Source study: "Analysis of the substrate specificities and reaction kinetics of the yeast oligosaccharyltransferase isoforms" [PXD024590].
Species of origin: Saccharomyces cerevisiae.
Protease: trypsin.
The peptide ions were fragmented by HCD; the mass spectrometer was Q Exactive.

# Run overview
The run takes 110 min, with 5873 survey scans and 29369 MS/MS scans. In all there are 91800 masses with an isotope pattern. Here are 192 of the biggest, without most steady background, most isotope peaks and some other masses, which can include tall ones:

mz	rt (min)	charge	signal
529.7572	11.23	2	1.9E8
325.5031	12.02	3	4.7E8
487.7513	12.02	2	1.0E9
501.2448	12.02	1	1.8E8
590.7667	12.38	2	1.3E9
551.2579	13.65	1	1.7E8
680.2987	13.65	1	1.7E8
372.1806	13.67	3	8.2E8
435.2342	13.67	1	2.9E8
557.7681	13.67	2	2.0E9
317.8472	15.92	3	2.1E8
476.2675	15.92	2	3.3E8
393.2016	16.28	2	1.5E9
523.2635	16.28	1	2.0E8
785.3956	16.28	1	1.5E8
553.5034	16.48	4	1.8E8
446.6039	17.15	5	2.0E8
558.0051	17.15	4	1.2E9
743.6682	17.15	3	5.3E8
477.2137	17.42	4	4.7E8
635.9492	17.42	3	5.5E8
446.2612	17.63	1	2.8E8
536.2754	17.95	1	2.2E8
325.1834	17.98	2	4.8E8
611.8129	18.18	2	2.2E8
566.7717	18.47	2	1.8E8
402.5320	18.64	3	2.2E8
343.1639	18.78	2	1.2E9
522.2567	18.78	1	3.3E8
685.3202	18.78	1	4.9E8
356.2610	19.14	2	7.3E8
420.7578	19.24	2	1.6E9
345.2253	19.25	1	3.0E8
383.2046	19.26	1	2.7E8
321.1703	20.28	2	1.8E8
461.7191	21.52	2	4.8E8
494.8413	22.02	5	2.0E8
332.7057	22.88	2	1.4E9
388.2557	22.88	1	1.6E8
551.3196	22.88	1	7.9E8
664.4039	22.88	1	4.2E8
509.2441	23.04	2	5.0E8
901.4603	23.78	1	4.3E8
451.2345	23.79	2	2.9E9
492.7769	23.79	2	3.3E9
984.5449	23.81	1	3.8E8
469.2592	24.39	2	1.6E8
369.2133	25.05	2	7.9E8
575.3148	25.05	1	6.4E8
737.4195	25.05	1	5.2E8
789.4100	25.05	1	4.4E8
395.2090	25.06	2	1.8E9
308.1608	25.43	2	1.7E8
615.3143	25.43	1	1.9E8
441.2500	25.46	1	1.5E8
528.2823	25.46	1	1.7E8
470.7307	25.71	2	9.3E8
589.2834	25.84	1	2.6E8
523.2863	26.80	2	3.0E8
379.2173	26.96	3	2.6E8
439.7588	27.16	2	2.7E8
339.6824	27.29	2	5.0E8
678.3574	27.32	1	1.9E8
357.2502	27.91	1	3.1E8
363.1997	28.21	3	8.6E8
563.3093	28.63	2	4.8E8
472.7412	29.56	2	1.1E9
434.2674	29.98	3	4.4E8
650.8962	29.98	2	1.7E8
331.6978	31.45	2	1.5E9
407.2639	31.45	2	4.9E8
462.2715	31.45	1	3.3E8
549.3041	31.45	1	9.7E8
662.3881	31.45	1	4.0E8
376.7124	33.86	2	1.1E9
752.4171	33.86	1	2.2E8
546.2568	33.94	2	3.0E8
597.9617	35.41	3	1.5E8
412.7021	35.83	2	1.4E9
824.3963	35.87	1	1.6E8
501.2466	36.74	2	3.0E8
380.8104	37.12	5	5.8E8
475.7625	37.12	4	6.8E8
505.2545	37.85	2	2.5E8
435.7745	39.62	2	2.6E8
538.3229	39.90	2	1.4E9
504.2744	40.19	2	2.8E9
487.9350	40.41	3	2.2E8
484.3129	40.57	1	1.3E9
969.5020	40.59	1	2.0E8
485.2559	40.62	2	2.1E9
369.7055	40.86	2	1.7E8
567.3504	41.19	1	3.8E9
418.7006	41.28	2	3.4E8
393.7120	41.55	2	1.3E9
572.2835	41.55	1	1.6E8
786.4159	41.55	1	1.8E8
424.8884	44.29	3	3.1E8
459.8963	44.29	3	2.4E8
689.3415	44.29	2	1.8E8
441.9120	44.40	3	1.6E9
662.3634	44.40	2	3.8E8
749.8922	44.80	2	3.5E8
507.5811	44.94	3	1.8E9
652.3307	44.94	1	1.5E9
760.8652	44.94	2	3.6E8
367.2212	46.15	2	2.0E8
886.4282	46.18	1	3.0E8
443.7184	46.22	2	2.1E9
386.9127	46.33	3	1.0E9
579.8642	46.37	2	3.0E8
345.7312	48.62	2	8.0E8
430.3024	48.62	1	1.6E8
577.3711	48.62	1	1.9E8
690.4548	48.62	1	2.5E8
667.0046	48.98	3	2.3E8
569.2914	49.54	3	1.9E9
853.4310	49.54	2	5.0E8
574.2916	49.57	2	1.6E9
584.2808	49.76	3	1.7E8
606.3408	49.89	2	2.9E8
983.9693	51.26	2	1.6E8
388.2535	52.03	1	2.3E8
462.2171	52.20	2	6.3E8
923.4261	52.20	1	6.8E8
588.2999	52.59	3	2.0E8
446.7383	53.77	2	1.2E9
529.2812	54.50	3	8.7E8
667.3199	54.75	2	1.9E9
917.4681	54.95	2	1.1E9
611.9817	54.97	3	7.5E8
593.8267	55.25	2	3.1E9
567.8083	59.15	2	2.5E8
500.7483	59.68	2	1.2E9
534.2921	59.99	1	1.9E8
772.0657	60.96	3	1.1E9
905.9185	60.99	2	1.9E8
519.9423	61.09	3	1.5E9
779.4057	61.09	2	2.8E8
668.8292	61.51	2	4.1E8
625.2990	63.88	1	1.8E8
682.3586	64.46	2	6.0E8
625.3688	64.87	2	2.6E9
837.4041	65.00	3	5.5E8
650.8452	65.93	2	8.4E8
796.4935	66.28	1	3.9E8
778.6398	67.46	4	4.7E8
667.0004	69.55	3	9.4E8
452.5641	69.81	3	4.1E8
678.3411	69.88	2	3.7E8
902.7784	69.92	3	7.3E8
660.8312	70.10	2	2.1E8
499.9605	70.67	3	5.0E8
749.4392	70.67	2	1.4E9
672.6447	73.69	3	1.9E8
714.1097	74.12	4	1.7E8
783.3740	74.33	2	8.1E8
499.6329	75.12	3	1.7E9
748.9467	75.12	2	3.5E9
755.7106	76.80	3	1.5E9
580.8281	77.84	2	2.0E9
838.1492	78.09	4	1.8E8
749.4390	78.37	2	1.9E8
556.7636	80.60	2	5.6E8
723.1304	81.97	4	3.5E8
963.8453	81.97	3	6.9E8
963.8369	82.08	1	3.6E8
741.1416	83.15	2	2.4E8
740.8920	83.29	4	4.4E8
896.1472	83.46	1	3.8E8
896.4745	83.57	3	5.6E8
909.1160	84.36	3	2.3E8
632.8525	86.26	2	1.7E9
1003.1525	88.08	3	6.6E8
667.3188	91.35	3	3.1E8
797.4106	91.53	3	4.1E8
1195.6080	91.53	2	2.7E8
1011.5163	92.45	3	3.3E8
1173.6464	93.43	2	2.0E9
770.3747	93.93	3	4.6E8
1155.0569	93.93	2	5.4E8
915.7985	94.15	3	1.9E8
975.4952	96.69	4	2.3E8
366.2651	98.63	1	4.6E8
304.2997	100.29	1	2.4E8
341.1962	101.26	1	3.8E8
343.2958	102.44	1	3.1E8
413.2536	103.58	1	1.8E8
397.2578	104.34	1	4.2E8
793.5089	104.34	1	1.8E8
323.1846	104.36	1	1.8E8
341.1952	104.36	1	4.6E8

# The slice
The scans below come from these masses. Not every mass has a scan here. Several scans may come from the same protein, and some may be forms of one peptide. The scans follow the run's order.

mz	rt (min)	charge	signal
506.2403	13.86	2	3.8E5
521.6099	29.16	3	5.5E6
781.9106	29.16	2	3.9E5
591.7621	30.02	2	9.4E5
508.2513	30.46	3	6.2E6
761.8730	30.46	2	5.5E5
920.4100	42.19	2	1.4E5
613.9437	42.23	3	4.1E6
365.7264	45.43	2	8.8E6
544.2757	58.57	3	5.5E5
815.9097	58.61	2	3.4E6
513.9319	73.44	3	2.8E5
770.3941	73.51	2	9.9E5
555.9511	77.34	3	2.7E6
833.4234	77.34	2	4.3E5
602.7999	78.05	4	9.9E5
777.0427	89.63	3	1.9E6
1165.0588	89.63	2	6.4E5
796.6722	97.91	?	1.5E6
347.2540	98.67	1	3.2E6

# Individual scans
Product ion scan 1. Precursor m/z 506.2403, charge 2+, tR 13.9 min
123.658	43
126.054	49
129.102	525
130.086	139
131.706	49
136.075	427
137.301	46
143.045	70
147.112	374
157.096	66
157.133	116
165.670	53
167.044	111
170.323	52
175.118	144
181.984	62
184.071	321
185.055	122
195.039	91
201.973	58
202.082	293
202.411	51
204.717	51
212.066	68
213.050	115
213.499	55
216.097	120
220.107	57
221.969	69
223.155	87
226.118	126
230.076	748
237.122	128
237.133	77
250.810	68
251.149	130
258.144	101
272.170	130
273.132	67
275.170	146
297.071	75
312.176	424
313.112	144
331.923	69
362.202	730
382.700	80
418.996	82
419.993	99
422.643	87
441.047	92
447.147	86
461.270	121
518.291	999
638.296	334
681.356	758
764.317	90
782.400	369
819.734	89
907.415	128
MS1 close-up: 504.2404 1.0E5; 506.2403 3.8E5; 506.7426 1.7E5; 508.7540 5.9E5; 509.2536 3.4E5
Peak assignments: 147.112 y1 | 275.170 y2 | 362.202 y3 | 461.270 y4 | 518.291 y5 | 681.356 y6 | 782.400 y7 | 230.076 b2 | 129.102 y1-H2O | 130.086 y1-NH3 | 258.144 y2-NH3 | 382.700 y7-H2O++ | 212.066 b2-H2O | 213.050 b2-NH3 | 313.112 b3-H2O | 202.082 a2 | 157.096 int GV | 216.097 int SQ | 136.075 immonium Y
Sequence: NDTYGVSQK
Confidence: confident
Protein: Guanine-nucleotide exchange factor YEL1 (YEL1, P34225)

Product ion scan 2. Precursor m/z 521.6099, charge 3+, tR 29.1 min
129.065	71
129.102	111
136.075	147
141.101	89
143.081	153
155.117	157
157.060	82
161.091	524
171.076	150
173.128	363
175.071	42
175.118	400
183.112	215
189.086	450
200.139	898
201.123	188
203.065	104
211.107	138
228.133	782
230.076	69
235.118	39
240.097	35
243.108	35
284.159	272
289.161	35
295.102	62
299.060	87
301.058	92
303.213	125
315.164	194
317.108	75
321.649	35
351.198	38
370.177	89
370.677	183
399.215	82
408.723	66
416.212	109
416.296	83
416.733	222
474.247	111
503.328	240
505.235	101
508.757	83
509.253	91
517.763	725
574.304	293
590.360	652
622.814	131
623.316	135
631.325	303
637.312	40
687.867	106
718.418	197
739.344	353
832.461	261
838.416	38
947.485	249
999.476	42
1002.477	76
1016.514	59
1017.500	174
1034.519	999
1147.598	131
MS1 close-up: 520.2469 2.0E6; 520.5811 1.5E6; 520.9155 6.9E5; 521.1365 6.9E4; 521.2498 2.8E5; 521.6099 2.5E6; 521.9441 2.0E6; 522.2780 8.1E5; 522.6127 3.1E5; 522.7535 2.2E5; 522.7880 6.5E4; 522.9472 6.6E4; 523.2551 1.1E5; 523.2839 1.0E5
Peak assignments: 175.118 y1 | 303.213 y2 | 416.296 y3 | 503.328 y4 | 590.360 y5 | 718.418 y6 | 832.461 y7 | 416.733 y7++ | 947.485 y8 | 474.247 y8++ | 1034.519 y9 | 517.763 y9++ | 1147.598 y10 | 574.304 y10++ | 631.325 y11++ | 687.867 y12++ | 189.086 b2 | 416.212 b4 | 200.139 y3-NH3++ | 351.198 y6-NH3++ | 1016.514 y9-H2O | 1017.500 y9-NH3 | 508.757 y9-H2O++ | 509.253 y9-NH3++ | 622.814 y11-NH3++ | 171.076 b2-H2O | 284.159 b3-H2O | 161.091 a2 | 157.060 int SS-H2O | 173.128 int SI-CO | 175.071 int SS | 183.112 int SI-H2O | 201.123 int SI | 203.065 int SD | 228.133 int IN | 230.076 int DN | 243.108 int NQ | 315.164 int SIN | 317.108 int SDN | 623.316 y11-NH3++ iso1
Sequence: TSINISDNQSSLKR
Confidence: confident
Protein: Guanine-nucleotide exchange factor YEL1 (YEL1, P34225)

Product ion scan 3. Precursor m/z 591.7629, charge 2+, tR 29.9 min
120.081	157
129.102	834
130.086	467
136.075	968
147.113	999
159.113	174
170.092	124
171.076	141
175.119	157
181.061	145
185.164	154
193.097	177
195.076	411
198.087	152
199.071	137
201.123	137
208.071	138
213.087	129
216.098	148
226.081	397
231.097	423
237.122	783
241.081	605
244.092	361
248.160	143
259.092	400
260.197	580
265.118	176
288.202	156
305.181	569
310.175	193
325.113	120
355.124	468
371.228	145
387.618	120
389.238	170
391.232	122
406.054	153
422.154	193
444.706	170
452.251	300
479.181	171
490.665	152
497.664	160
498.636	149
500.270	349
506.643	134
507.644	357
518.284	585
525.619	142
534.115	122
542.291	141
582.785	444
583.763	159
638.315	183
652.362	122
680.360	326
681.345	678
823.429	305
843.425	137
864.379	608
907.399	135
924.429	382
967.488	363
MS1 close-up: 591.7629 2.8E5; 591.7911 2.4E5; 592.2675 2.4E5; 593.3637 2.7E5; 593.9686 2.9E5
Peak assignments: 147.113 y1 | 260.197 y2 | 389.238 y3 | 518.284 y4 | 681.345 y5 | 924.429 y7 | 259.092 b2 | 129.102 y1-H2O | 130.086 y1-NH3 | 371.228 y3-H2O | 500.270 y4-H2O | 907.399 y7-NH3 | 241.081 b2-H2O | 355.124 b3-H2O | 231.097 a2 | 422.154 int EYE | 136.075 immonium Y
Sequence: EENEYEELK
Confidence: confident
Protein: Guanine-nucleotide exchange factor YEL1 (YEL1, P34225)

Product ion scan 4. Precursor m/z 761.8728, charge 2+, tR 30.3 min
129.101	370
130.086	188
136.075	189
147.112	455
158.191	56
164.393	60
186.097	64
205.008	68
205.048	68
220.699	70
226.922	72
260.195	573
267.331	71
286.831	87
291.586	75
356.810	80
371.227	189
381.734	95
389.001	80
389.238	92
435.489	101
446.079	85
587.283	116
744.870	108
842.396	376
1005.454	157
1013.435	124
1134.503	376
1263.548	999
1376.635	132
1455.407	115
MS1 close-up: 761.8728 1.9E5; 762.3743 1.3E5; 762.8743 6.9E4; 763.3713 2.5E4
Against scan 3, this peptide measures about 340.22 Da heavier. Shared peaks include that scan's y1, y2 and y3.
Peak assignments: 147.112 y1 | 260.195 y2 | 389.238 y3 | 842.396 b7 | 1005.454 b8 | 1134.503 b9 | 1263.548 b10 | 1376.635 b11 | 129.101 y1-H2O | 130.086 y1-NH3 | 371.227 y3-H2O | 136.075 immonium Y
Sequence: ALREENEYEELK
Confidence: fairly confident
Protein: Guanine-nucleotide exchange factor YEL1 (YEL1, P34225)

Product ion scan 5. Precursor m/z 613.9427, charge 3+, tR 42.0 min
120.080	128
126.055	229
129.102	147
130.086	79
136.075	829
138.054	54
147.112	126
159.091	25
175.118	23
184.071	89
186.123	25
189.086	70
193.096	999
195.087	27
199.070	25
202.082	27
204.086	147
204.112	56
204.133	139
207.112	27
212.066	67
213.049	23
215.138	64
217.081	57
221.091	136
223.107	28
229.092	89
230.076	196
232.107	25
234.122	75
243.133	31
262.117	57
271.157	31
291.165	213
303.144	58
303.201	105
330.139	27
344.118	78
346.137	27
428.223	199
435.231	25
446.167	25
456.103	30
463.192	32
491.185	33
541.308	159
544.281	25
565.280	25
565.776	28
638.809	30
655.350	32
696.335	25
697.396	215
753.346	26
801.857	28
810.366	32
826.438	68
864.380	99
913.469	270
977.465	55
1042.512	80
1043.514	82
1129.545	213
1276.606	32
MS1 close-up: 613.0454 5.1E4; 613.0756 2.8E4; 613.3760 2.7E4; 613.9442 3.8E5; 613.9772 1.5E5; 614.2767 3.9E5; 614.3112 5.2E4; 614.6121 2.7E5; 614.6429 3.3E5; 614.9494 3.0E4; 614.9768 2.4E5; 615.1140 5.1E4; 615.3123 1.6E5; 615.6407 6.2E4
Peak assignments: 147.112 y1 | 291.165 y3 | 428.223 y4 | 541.308 y5 | 271.157 y5++ | 697.396 y7 | 826.438 y8 | 913.469 y9 | 1042.512 y10 | 1129.545 y11 | 565.280 y11++ | 1276.606 y12 | 638.809 y12++ | 753.346 y14++ | 810.366 y15++ | 221.091 b2 | 129.102 y1-H2O | 130.086 y1-NH3 | 801.857 y15-NH3++ | 193.096 a2 | 189.086 int SE-CO | 195.087 int HG | 199.070 int SE-H2O | 202.082 int ND-CO | 217.081 int SE | 230.076 int ND | 234.122 int NF-CO | 262.117 int NF | 344.118 int NDN | 491.185 int NDNF | 120.080 immonium F | 136.075 immonium Y | 565.776 y11++ iso1 | 1043.514 y10 iso1
Sequence: GYNDNFSESEGVLHGSK
Confidence: confident
Protein: Guanine-nucleotide exchange factor YEL1 (YEL1, P34225)

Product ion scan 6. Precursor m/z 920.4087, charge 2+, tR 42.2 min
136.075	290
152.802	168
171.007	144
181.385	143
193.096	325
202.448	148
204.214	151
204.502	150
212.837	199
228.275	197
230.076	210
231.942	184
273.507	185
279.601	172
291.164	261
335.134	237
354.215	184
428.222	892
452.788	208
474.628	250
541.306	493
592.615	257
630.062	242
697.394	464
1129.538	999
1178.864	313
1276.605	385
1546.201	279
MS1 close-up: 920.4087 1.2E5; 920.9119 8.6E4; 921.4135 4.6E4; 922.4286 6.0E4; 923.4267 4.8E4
Same neutral mass as scan 5, in a different charge state and at about the same time. Shared peaks include scan 5's y3, y4, y5, y7, y11 and y12.
Peak assignments: 291.164 y3 | 428.222 y4 | 541.306 y5 | 697.394 y7 | 1129.538 y11 | 1276.605 y12 | 335.134 b3 | 193.096 a2 | 230.076 int ND | 136.075 immonium Y
Sequence: GYNDNFSESEGVLHGSK
Confidence: fairly confident
Protein: Guanine-nucleotide exchange factor YEL1 (YEL1, P34225)

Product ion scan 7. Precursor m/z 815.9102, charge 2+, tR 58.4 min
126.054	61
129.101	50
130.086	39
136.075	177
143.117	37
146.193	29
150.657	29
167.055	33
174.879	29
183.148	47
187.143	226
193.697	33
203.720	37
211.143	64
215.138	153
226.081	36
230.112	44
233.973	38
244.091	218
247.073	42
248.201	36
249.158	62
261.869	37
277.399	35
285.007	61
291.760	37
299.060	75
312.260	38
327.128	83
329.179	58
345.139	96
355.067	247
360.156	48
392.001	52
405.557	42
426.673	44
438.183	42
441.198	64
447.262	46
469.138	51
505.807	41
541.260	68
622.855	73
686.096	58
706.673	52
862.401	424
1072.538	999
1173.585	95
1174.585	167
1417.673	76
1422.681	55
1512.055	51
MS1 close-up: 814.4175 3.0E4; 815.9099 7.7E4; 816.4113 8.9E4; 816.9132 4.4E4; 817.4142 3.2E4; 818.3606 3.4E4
Peak assignments: 862.401 y7 | 1072.538 y9 | 1173.585 y10 | 215.138 b2 | 329.179 b3 | 441.198 b4-NH3 | 541.260 b5-H2O | 187.143 a2 | 183.148 int PL-CO | 211.143 int PL | 226.081 int NE-H2O | 244.091 int NE | 327.128 int NET-H2O | 345.139 int NET
Sequence: TLNETPLPLC(+57.02)TESR
Confidence: fairly confident
Protein: Guanine-nucleotide exchange factor YEL1 (YEL1, P34225)

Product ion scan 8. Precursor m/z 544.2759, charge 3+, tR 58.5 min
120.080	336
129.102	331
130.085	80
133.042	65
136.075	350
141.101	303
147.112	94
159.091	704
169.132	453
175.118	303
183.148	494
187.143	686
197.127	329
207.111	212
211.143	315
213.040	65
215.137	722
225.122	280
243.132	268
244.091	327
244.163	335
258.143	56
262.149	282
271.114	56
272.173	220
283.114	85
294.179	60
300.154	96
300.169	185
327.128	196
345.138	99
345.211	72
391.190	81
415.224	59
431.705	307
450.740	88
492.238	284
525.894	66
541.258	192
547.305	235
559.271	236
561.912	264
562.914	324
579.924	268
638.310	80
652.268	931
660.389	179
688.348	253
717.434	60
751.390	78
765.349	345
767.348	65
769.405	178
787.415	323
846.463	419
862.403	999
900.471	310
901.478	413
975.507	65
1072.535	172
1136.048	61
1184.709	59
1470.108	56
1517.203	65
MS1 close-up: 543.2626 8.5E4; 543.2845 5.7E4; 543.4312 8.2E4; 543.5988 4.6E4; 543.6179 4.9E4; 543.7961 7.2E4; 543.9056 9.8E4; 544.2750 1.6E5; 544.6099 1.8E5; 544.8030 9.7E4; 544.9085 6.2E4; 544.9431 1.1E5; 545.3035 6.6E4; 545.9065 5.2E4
Same neutral mass as scan 7, at another charge and at about the same time. The peaks in common include scan 7's b2, y7 and y9.
Peak assignments: 175.118 y1 | 262.149 y2 | 391.190 y3 | 492.238 y4 | 652.268 y5 | 765.349 y6 | 862.403 y7 | 431.705 y7++ | 1072.535 y9 | 215.137 b2 | 559.271 b5 | 769.405 b7 | 197.127 b2-H2O | 541.258 b5-H2O | 638.310 b6-H2O | 751.390 b7-H2O | 187.143 a2 | 327.128 int NET-H2O | 345.138 int NET | 133.042 immonium C(cam)
Sequence: TLNETPLPLC(+57.02)TESR
Confidence: confident
Protein: Guanine-nucleotide exchange factor YEL1 (YEL1, P34225)

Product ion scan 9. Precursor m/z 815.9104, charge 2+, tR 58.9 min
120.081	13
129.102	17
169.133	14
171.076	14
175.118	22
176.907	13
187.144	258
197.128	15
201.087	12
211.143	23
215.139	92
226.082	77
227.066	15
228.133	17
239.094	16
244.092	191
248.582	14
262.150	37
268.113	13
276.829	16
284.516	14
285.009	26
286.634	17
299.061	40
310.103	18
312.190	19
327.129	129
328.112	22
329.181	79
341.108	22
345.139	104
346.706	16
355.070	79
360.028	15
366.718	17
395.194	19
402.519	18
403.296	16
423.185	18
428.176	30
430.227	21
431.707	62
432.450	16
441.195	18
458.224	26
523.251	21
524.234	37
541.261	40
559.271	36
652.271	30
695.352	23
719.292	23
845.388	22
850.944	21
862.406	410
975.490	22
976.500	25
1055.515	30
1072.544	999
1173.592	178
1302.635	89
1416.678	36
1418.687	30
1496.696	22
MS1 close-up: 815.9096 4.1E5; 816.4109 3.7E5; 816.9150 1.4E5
The same neutral mass as scan 8, at another charge and at about the same time. Shared peaks include scan 8's b2, b5, y1, y2, y5, y7, y7++ and y9.
Peak assignments: 175.118 y1 | 262.150 y2 | 652.271 y5 | 862.406 y7 | 431.707 y7++ | 975.490 y8 | 1072.544 y9 | 1173.592 y10 | 1302.635 y11 | 1416.678 y12 | 215.139 b2 | 329.181 b3 | 458.224 b4 | 559.271 b5 | 845.388 y7-NH3 | 1055.515 y9-NH3 | 197.128 b2-H2O | 441.195 b4-NH3 | 541.261 b5-H2O | 187.144 a2 | 430.227 a4 | 211.143 int PL | 226.082 int NE-H2O | 228.133 int LN | 244.092 int NE | 312.190 int TPL | 327.129 int NET-H2O | 345.139 int NET | 976.500 y8 iso1
Sequence: TLNETPLPLC(+57.02)TESR
Confidence: confident
Protein: Guanine-nucleotide exchange factor YEL1 (YEL1, P34225)

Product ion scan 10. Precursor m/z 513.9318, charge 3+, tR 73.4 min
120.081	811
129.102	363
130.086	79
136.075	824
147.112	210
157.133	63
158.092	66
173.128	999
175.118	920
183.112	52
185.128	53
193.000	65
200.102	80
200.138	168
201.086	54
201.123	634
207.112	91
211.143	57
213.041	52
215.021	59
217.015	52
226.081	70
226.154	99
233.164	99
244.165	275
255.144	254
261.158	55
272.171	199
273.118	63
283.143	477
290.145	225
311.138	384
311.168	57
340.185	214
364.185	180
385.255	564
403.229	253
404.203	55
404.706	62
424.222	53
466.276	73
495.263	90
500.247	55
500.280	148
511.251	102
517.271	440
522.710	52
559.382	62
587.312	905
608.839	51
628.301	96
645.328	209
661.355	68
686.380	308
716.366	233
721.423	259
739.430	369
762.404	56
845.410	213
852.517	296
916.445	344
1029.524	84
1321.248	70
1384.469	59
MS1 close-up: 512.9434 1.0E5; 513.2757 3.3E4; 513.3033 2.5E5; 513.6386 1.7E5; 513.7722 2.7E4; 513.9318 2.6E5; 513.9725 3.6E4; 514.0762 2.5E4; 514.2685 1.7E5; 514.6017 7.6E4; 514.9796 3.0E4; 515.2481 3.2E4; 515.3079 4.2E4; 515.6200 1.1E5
Peak assignments: 175.118 y1 | 290.145 y2 | 403.229 y3 | 517.271 y4 | 645.328 y5 | 716.366 y6 | 845.410 y7 | 916.445 y8 | 1029.524 y9 | 201.123 b2 | 364.185 b3 | 511.251 b4 | 158.092 y1-NH3 | 273.118 y2-NH3 | 500.247 y4-NH3 | 628.301 y5-NH3 | 183.112 b2-H2O | 173.128 a2 | 157.133 int IA-CO | 185.128 int IA | 200.102 int AQ | 201.086 int AE | 233.164 int FI-CO | 261.158 int FI | 283.143 int YF-CO | 311.138 int YF | 424.222 int IYF | 120.081 immonium F | 136.075 immonium Y
Sequence: SIYFIAEAQNIDR
Confidence: confident
Protein: Guanine-nucleotide exchange factor YEL1 (YEL1, P34225)
Probably co-isolated: KPIEIASLVSDIPR (3+), giving 226.154 b2 | 272.171 y2 | 385.255 y3 | 500.280 y4 | 587.312 y5 | 686.380 y6 | 739.430 b7 | 852.517 b8

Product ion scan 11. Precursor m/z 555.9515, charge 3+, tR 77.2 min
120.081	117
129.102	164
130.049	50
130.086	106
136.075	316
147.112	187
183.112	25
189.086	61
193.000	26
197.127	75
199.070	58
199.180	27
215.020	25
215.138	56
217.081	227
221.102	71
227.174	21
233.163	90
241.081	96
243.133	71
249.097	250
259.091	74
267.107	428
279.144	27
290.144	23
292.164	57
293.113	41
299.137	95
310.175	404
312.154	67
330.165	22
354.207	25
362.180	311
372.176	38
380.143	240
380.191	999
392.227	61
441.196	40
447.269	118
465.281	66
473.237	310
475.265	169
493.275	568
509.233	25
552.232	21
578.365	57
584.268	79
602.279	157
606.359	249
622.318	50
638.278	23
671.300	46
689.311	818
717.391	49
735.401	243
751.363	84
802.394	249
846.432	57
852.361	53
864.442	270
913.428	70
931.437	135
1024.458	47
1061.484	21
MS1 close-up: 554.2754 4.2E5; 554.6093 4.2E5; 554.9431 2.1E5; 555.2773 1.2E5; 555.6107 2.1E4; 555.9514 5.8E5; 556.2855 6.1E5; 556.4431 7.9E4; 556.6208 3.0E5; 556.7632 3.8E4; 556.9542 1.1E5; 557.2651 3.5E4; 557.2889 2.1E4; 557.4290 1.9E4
Peak assignments: 147.112 y1 | 310.175 y2 | 473.237 y3 | 602.279 y4 | 689.311 y5 | 802.394 y6 | 931.437 y7 | 267.107 b2 | 380.191 b3 | 493.275 b4 | 606.359 b5 | 735.401 b6 | 864.442 b7 | 129.102 y1-H2O | 130.086 y1-NH3 | 292.164 y2-H2O | 584.268 y4-H2O | 671.300 y5-H2O | 913.428 y7-H2O | 249.097 b2-H2O | 362.180 b3-H2O | 475.265 b4-H2O | 717.391 b6-H2O | 846.432 b7-H2O | 751.363 b12-H2O++ | 465.281 a4 | 578.365 a5 | 189.086 int SE-CO | 199.070 int SE-H2O | 199.180 int LI-CO | 215.138 int IE-CO | 217.081 int SE | 227.174 int LI | 241.081 int EE-H2O | 243.133 int IE | 259.091 int EE | 293.113 int EY | 312.154 int ELS-H2O | 330.165 int ELS | 372.176 int IEE | 380.143 int SEY | 136.075 immonium Y
Sequence: EHLIIEELSEYYK
Confidence: confident
Protein: Guanine-nucleotide exchange factor YEL1 (YEL1, P34225)

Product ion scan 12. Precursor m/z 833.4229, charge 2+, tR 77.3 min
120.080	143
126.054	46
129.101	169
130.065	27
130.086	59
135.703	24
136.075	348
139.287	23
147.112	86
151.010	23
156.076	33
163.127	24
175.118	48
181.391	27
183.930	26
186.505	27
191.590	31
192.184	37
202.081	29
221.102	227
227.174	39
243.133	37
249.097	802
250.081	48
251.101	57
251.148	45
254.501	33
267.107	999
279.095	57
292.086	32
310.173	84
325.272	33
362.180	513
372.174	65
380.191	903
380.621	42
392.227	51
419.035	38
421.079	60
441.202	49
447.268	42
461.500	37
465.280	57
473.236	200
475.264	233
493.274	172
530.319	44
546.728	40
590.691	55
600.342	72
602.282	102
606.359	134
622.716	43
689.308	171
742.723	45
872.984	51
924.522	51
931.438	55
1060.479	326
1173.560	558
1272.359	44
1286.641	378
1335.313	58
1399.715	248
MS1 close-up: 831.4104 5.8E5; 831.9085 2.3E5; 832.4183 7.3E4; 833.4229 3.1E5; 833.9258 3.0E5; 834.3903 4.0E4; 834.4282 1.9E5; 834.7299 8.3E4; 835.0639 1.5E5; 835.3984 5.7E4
The same neutral mass as scan 11, at another charge and at about the same time. Recurring here: that scan's b4, b5, y1, y2, y3, y4, y5 and y7.
Peak assignments: 147.112 y1 | 310.173 y2 | 473.236 y3 | 602.282 y4 | 689.308 y5 | 931.438 y7 | 1060.479 y8 | 1173.560 y9 | 1286.641 y10 | 1399.715 y11 | 267.107 b2 | 380.191 b3 | 493.274 b4 | 606.359 b5 | 129.101 y1-H2O | 130.086 y1-NH3 | 249.097 b2-H2O | 362.180 b3-H2O | 475.264 b4-H2O | 465.280 a4 | 227.174 int LI | 243.133 int IE | 251.148 int HL | 372.174 int IEE | 136.075 immonium Y
Sequence: EHLIIEELSEYYK
Confidence: confident
Protein: Guanine-nucleotide exchange factor YEL1 (YEL1, P34225)

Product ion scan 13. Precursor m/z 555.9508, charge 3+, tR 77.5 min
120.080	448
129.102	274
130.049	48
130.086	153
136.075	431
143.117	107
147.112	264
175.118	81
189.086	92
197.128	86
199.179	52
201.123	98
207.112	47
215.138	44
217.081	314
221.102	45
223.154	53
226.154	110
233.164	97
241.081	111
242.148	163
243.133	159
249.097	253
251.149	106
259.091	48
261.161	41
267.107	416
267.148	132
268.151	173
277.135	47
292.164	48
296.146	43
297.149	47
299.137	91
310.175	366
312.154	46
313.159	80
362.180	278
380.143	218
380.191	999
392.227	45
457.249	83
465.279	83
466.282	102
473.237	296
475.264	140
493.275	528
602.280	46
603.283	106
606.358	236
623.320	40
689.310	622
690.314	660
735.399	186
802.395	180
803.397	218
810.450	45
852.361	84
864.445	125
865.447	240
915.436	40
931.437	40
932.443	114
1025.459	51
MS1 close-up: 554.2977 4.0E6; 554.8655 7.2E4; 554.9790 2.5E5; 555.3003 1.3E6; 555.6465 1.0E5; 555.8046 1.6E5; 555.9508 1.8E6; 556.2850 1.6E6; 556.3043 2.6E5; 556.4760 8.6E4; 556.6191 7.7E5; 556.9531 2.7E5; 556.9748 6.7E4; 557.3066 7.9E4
The same neutral mass as scan 12, in a different charge state and at about the same time. The peaks in common include that scan's b4, b5, y1, y2, y3, y4, y5 and y7.
Peak assignments: 147.112 y1 | 310.175 y2 | 473.237 y3 | 602.280 y4 | 689.310 y5 | 802.395 y6 | 931.437 y7 | 267.107 b2 | 380.191 b3 | 493.275 b4 | 606.358 b5 | 735.399 b6 | 864.445 b7 | 129.102 y1-H2O | 130.086 y1-NH3 | 292.164 y2-H2O | 249.097 b2-H2O | 362.180 b3-H2O | 475.264 b4-H2O | 465.279 a4 | 189.086 int SE-CO | 201.123 int LS | 215.138 int IE-CO | 217.081 int SE | 223.154 int HL-CO | 241.081 int EE-H2O | 243.133 int IE | 251.149 int HL | 259.091 int EE | 380.143 int SEY | 136.075 immonium Y
Sequence: EHLIIEELSEYYK
Confidence: confident
Protein: Guanine-nucleotide exchange factor YEL1 (YEL1, P34225)

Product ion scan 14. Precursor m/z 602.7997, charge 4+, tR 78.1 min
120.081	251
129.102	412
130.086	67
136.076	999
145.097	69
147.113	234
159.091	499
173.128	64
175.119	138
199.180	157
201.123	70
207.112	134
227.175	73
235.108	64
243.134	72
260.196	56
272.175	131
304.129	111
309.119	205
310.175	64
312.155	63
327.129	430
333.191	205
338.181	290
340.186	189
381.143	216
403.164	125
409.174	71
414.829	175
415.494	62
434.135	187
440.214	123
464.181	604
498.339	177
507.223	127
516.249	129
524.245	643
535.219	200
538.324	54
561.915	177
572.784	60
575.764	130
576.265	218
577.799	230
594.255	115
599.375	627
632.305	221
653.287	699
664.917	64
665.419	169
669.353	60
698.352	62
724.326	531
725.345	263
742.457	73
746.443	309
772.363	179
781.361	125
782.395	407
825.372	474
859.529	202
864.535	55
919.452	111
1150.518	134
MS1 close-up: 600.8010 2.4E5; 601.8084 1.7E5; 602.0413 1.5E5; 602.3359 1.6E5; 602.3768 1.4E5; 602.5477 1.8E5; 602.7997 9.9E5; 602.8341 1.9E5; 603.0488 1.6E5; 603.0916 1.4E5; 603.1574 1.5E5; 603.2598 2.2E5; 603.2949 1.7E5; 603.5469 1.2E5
Peak assignments: 147.113 y1 | 333.191 y2 | 782.395 y6 | 919.452 y7 | 1150.518 y9 | 575.764 y9++ | 632.305 y10++ | 725.345 y11++ | 227.175 b2 | 516.249 b4 | 129.102 y1-H2O | 130.086 y1-NH3 | 698.352 b6-H2O | 199.180 a2 | 403.164 int LEC(+57.02) | 159.091 immonium W | 576.265 y9++ iso1
Sequence: ILEC(+57.02)LSIEWIAC(+57.02)HPNTHWK selected as M+1
Confidence: confident
Protein: Guanine-nucleotide exchange factor YEL1 (YEL1, P34225)

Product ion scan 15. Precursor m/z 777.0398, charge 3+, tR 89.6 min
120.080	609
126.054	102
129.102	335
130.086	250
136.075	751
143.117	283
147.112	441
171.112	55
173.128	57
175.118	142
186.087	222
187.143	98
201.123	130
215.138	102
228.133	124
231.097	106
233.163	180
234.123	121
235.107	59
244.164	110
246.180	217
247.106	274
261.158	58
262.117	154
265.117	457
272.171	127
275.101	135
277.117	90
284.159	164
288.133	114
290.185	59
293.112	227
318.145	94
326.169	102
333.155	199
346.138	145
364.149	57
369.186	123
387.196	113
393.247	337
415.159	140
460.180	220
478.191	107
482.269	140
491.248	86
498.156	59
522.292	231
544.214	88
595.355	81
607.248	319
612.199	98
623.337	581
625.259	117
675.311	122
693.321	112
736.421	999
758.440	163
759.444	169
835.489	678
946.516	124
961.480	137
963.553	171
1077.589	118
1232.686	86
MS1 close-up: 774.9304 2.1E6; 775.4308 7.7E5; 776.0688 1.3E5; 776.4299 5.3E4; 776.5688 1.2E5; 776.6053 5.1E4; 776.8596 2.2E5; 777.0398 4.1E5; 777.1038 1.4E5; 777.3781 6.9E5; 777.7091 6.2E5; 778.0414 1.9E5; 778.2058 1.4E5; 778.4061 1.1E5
Peak assignments: 147.112 y1 | 246.180 y2 | 393.247 y3 | 522.292 y4 | 623.337 y5 | 736.421 y6 | 835.489 y7 | 963.553 y8 | 1077.589 y9 | 293.112 b2 | 364.149 b3 | 478.191 b4 | 625.259 b5 | 129.102 y1-H2O | 130.086 y1-NH3 | 946.516 y8-NH3 | 275.101 b2-H2O | 346.138 b3-H2O | 460.180 b4-H2O | 607.248 b5-H2O | 265.117 a2 | 143.117 int LG-CO | 171.112 int LG | 186.087 int AN | 187.143 int LT-CO | 215.138 int LT | 228.133 int QV | 231.097 int TE | 233.163 int FL-CO | 234.123 int NF-CO | 235.107 int YA | 261.158 int FL | 262.117 int NF | 277.117 int EF | 333.155 int ANF | 491.248 int LTEF | 120.080 immonium F | 136.075 immonium Y
Sequence: EYANFLGNDNNNQVLTEFVK
Confidence: confident
Protein: Guanine-nucleotide exchange factor YEL1 (YEL1, P34225)

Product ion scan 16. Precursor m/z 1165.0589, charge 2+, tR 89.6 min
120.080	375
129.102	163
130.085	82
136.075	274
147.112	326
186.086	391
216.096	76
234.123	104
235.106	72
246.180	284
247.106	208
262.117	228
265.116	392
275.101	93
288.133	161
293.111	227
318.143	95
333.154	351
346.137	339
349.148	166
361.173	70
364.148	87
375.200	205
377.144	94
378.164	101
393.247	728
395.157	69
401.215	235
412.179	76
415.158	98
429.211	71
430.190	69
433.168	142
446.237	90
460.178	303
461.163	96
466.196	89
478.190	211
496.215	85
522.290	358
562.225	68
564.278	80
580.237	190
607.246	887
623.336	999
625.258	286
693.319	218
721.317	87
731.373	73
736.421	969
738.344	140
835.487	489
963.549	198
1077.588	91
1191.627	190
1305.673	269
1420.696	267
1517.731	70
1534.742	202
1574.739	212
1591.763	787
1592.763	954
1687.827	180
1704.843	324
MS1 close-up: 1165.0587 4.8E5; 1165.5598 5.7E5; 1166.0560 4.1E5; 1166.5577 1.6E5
Same neutral mass as scan 15, in a different charge state and at about the same time. Shared peaks include scan 15's y2, y3, y4, y5, y6, y7, y8 and y9.
Peak assignments: 147.112 y1 | 246.180 y2 | 393.247 y3 | 522.290 y4 | 623.336 y5 | 736.421 y6 | 835.487 y7 | 963.549 y8 | 1077.588 y9 | 1191.627 y10 | 1305.673 y11 | 1420.696 y12 | 1534.742 y13 | 1591.763 y14 | 1704.843 y15 | 293.111 b2 | 364.148 b3 | 478.190 b4 | 625.258 b5 | 738.344 b6 | 129.102 y1-H2O | 130.085 y1-NH3 | 1574.739 y14-NH3 | 1687.827 y15-NH3 | 275.101 b2-H2O | 346.137 b3-H2O | 460.178 b4-H2O | 461.163 b4-NH3 | 607.246 b5-H2O | 721.317 b6-NH3 | 265.116 a2 | 186.086 int AN | 234.123 int NF-CO | 235.106 int YA | 262.117 int NF | 333.154 int ANF | 349.148 int YAN | 375.200 int NFL | 378.164 int TEF | 446.237 int ANFL | 496.215 int YANF | 120.080 immonium F | 136.075 immonium Y | 1592.763 y14 iso1
Sequence: EYANFLGNDNNNQVLTEFVK
Confidence: confident
Protein: Guanine-nucleotide exchange factor YEL1 (YEL1, P34225)

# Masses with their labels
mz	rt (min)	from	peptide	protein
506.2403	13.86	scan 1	NDTYGVSQK	YEL1
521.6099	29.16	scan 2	TSINISDNQSSLKR	YEL1
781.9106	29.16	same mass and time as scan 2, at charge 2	TSINISDNQSSLKR	YEL1
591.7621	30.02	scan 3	EENEYEELK	YEL1
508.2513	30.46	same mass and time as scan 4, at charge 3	ALREENEYEELK	YEL1
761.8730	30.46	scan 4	ALREENEYEELK	YEL1
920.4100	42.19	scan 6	GYNDNFSESEGVLHGSK	YEL1
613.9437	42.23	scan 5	GYNDNFSESEGVLHGSK	YEL1
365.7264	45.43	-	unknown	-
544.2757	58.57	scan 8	TLNETPLPLC(+57.02)TESR	YEL1
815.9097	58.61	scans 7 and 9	TLNETPLPLC(+57.02)TESR	YEL1
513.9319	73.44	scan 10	SIYFIAEAQNIDR	YEL1
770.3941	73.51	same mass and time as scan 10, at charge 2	SIYFIAEAQNIDR	YEL1
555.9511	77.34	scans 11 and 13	EHLIIEELSEYYK	YEL1
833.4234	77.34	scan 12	EHLIIEELSEYYK	YEL1
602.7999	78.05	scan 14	ILEC(+57.02)LSIEWIAC(+57.02)HPNTHWK selected as M+1	YEL1
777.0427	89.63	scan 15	EYANFLGNDNNNQVLTEFVK	YEL1
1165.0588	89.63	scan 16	EYANFLGNDNNNQVLTEFVK	YEL1
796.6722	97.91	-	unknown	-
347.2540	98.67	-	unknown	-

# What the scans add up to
- Scans 1, 2, 3, 4, 5, 6, 7, 8, 9, 10, 11, 12, 13, 14, 15 and 16: 10 peptides of Guanine-nucleotide exchange factor YEL1 (YEL1, P34225). These scans cover residues 11-36, 117-136, 155-186, 231-242 and 247-287 of its 687 residues.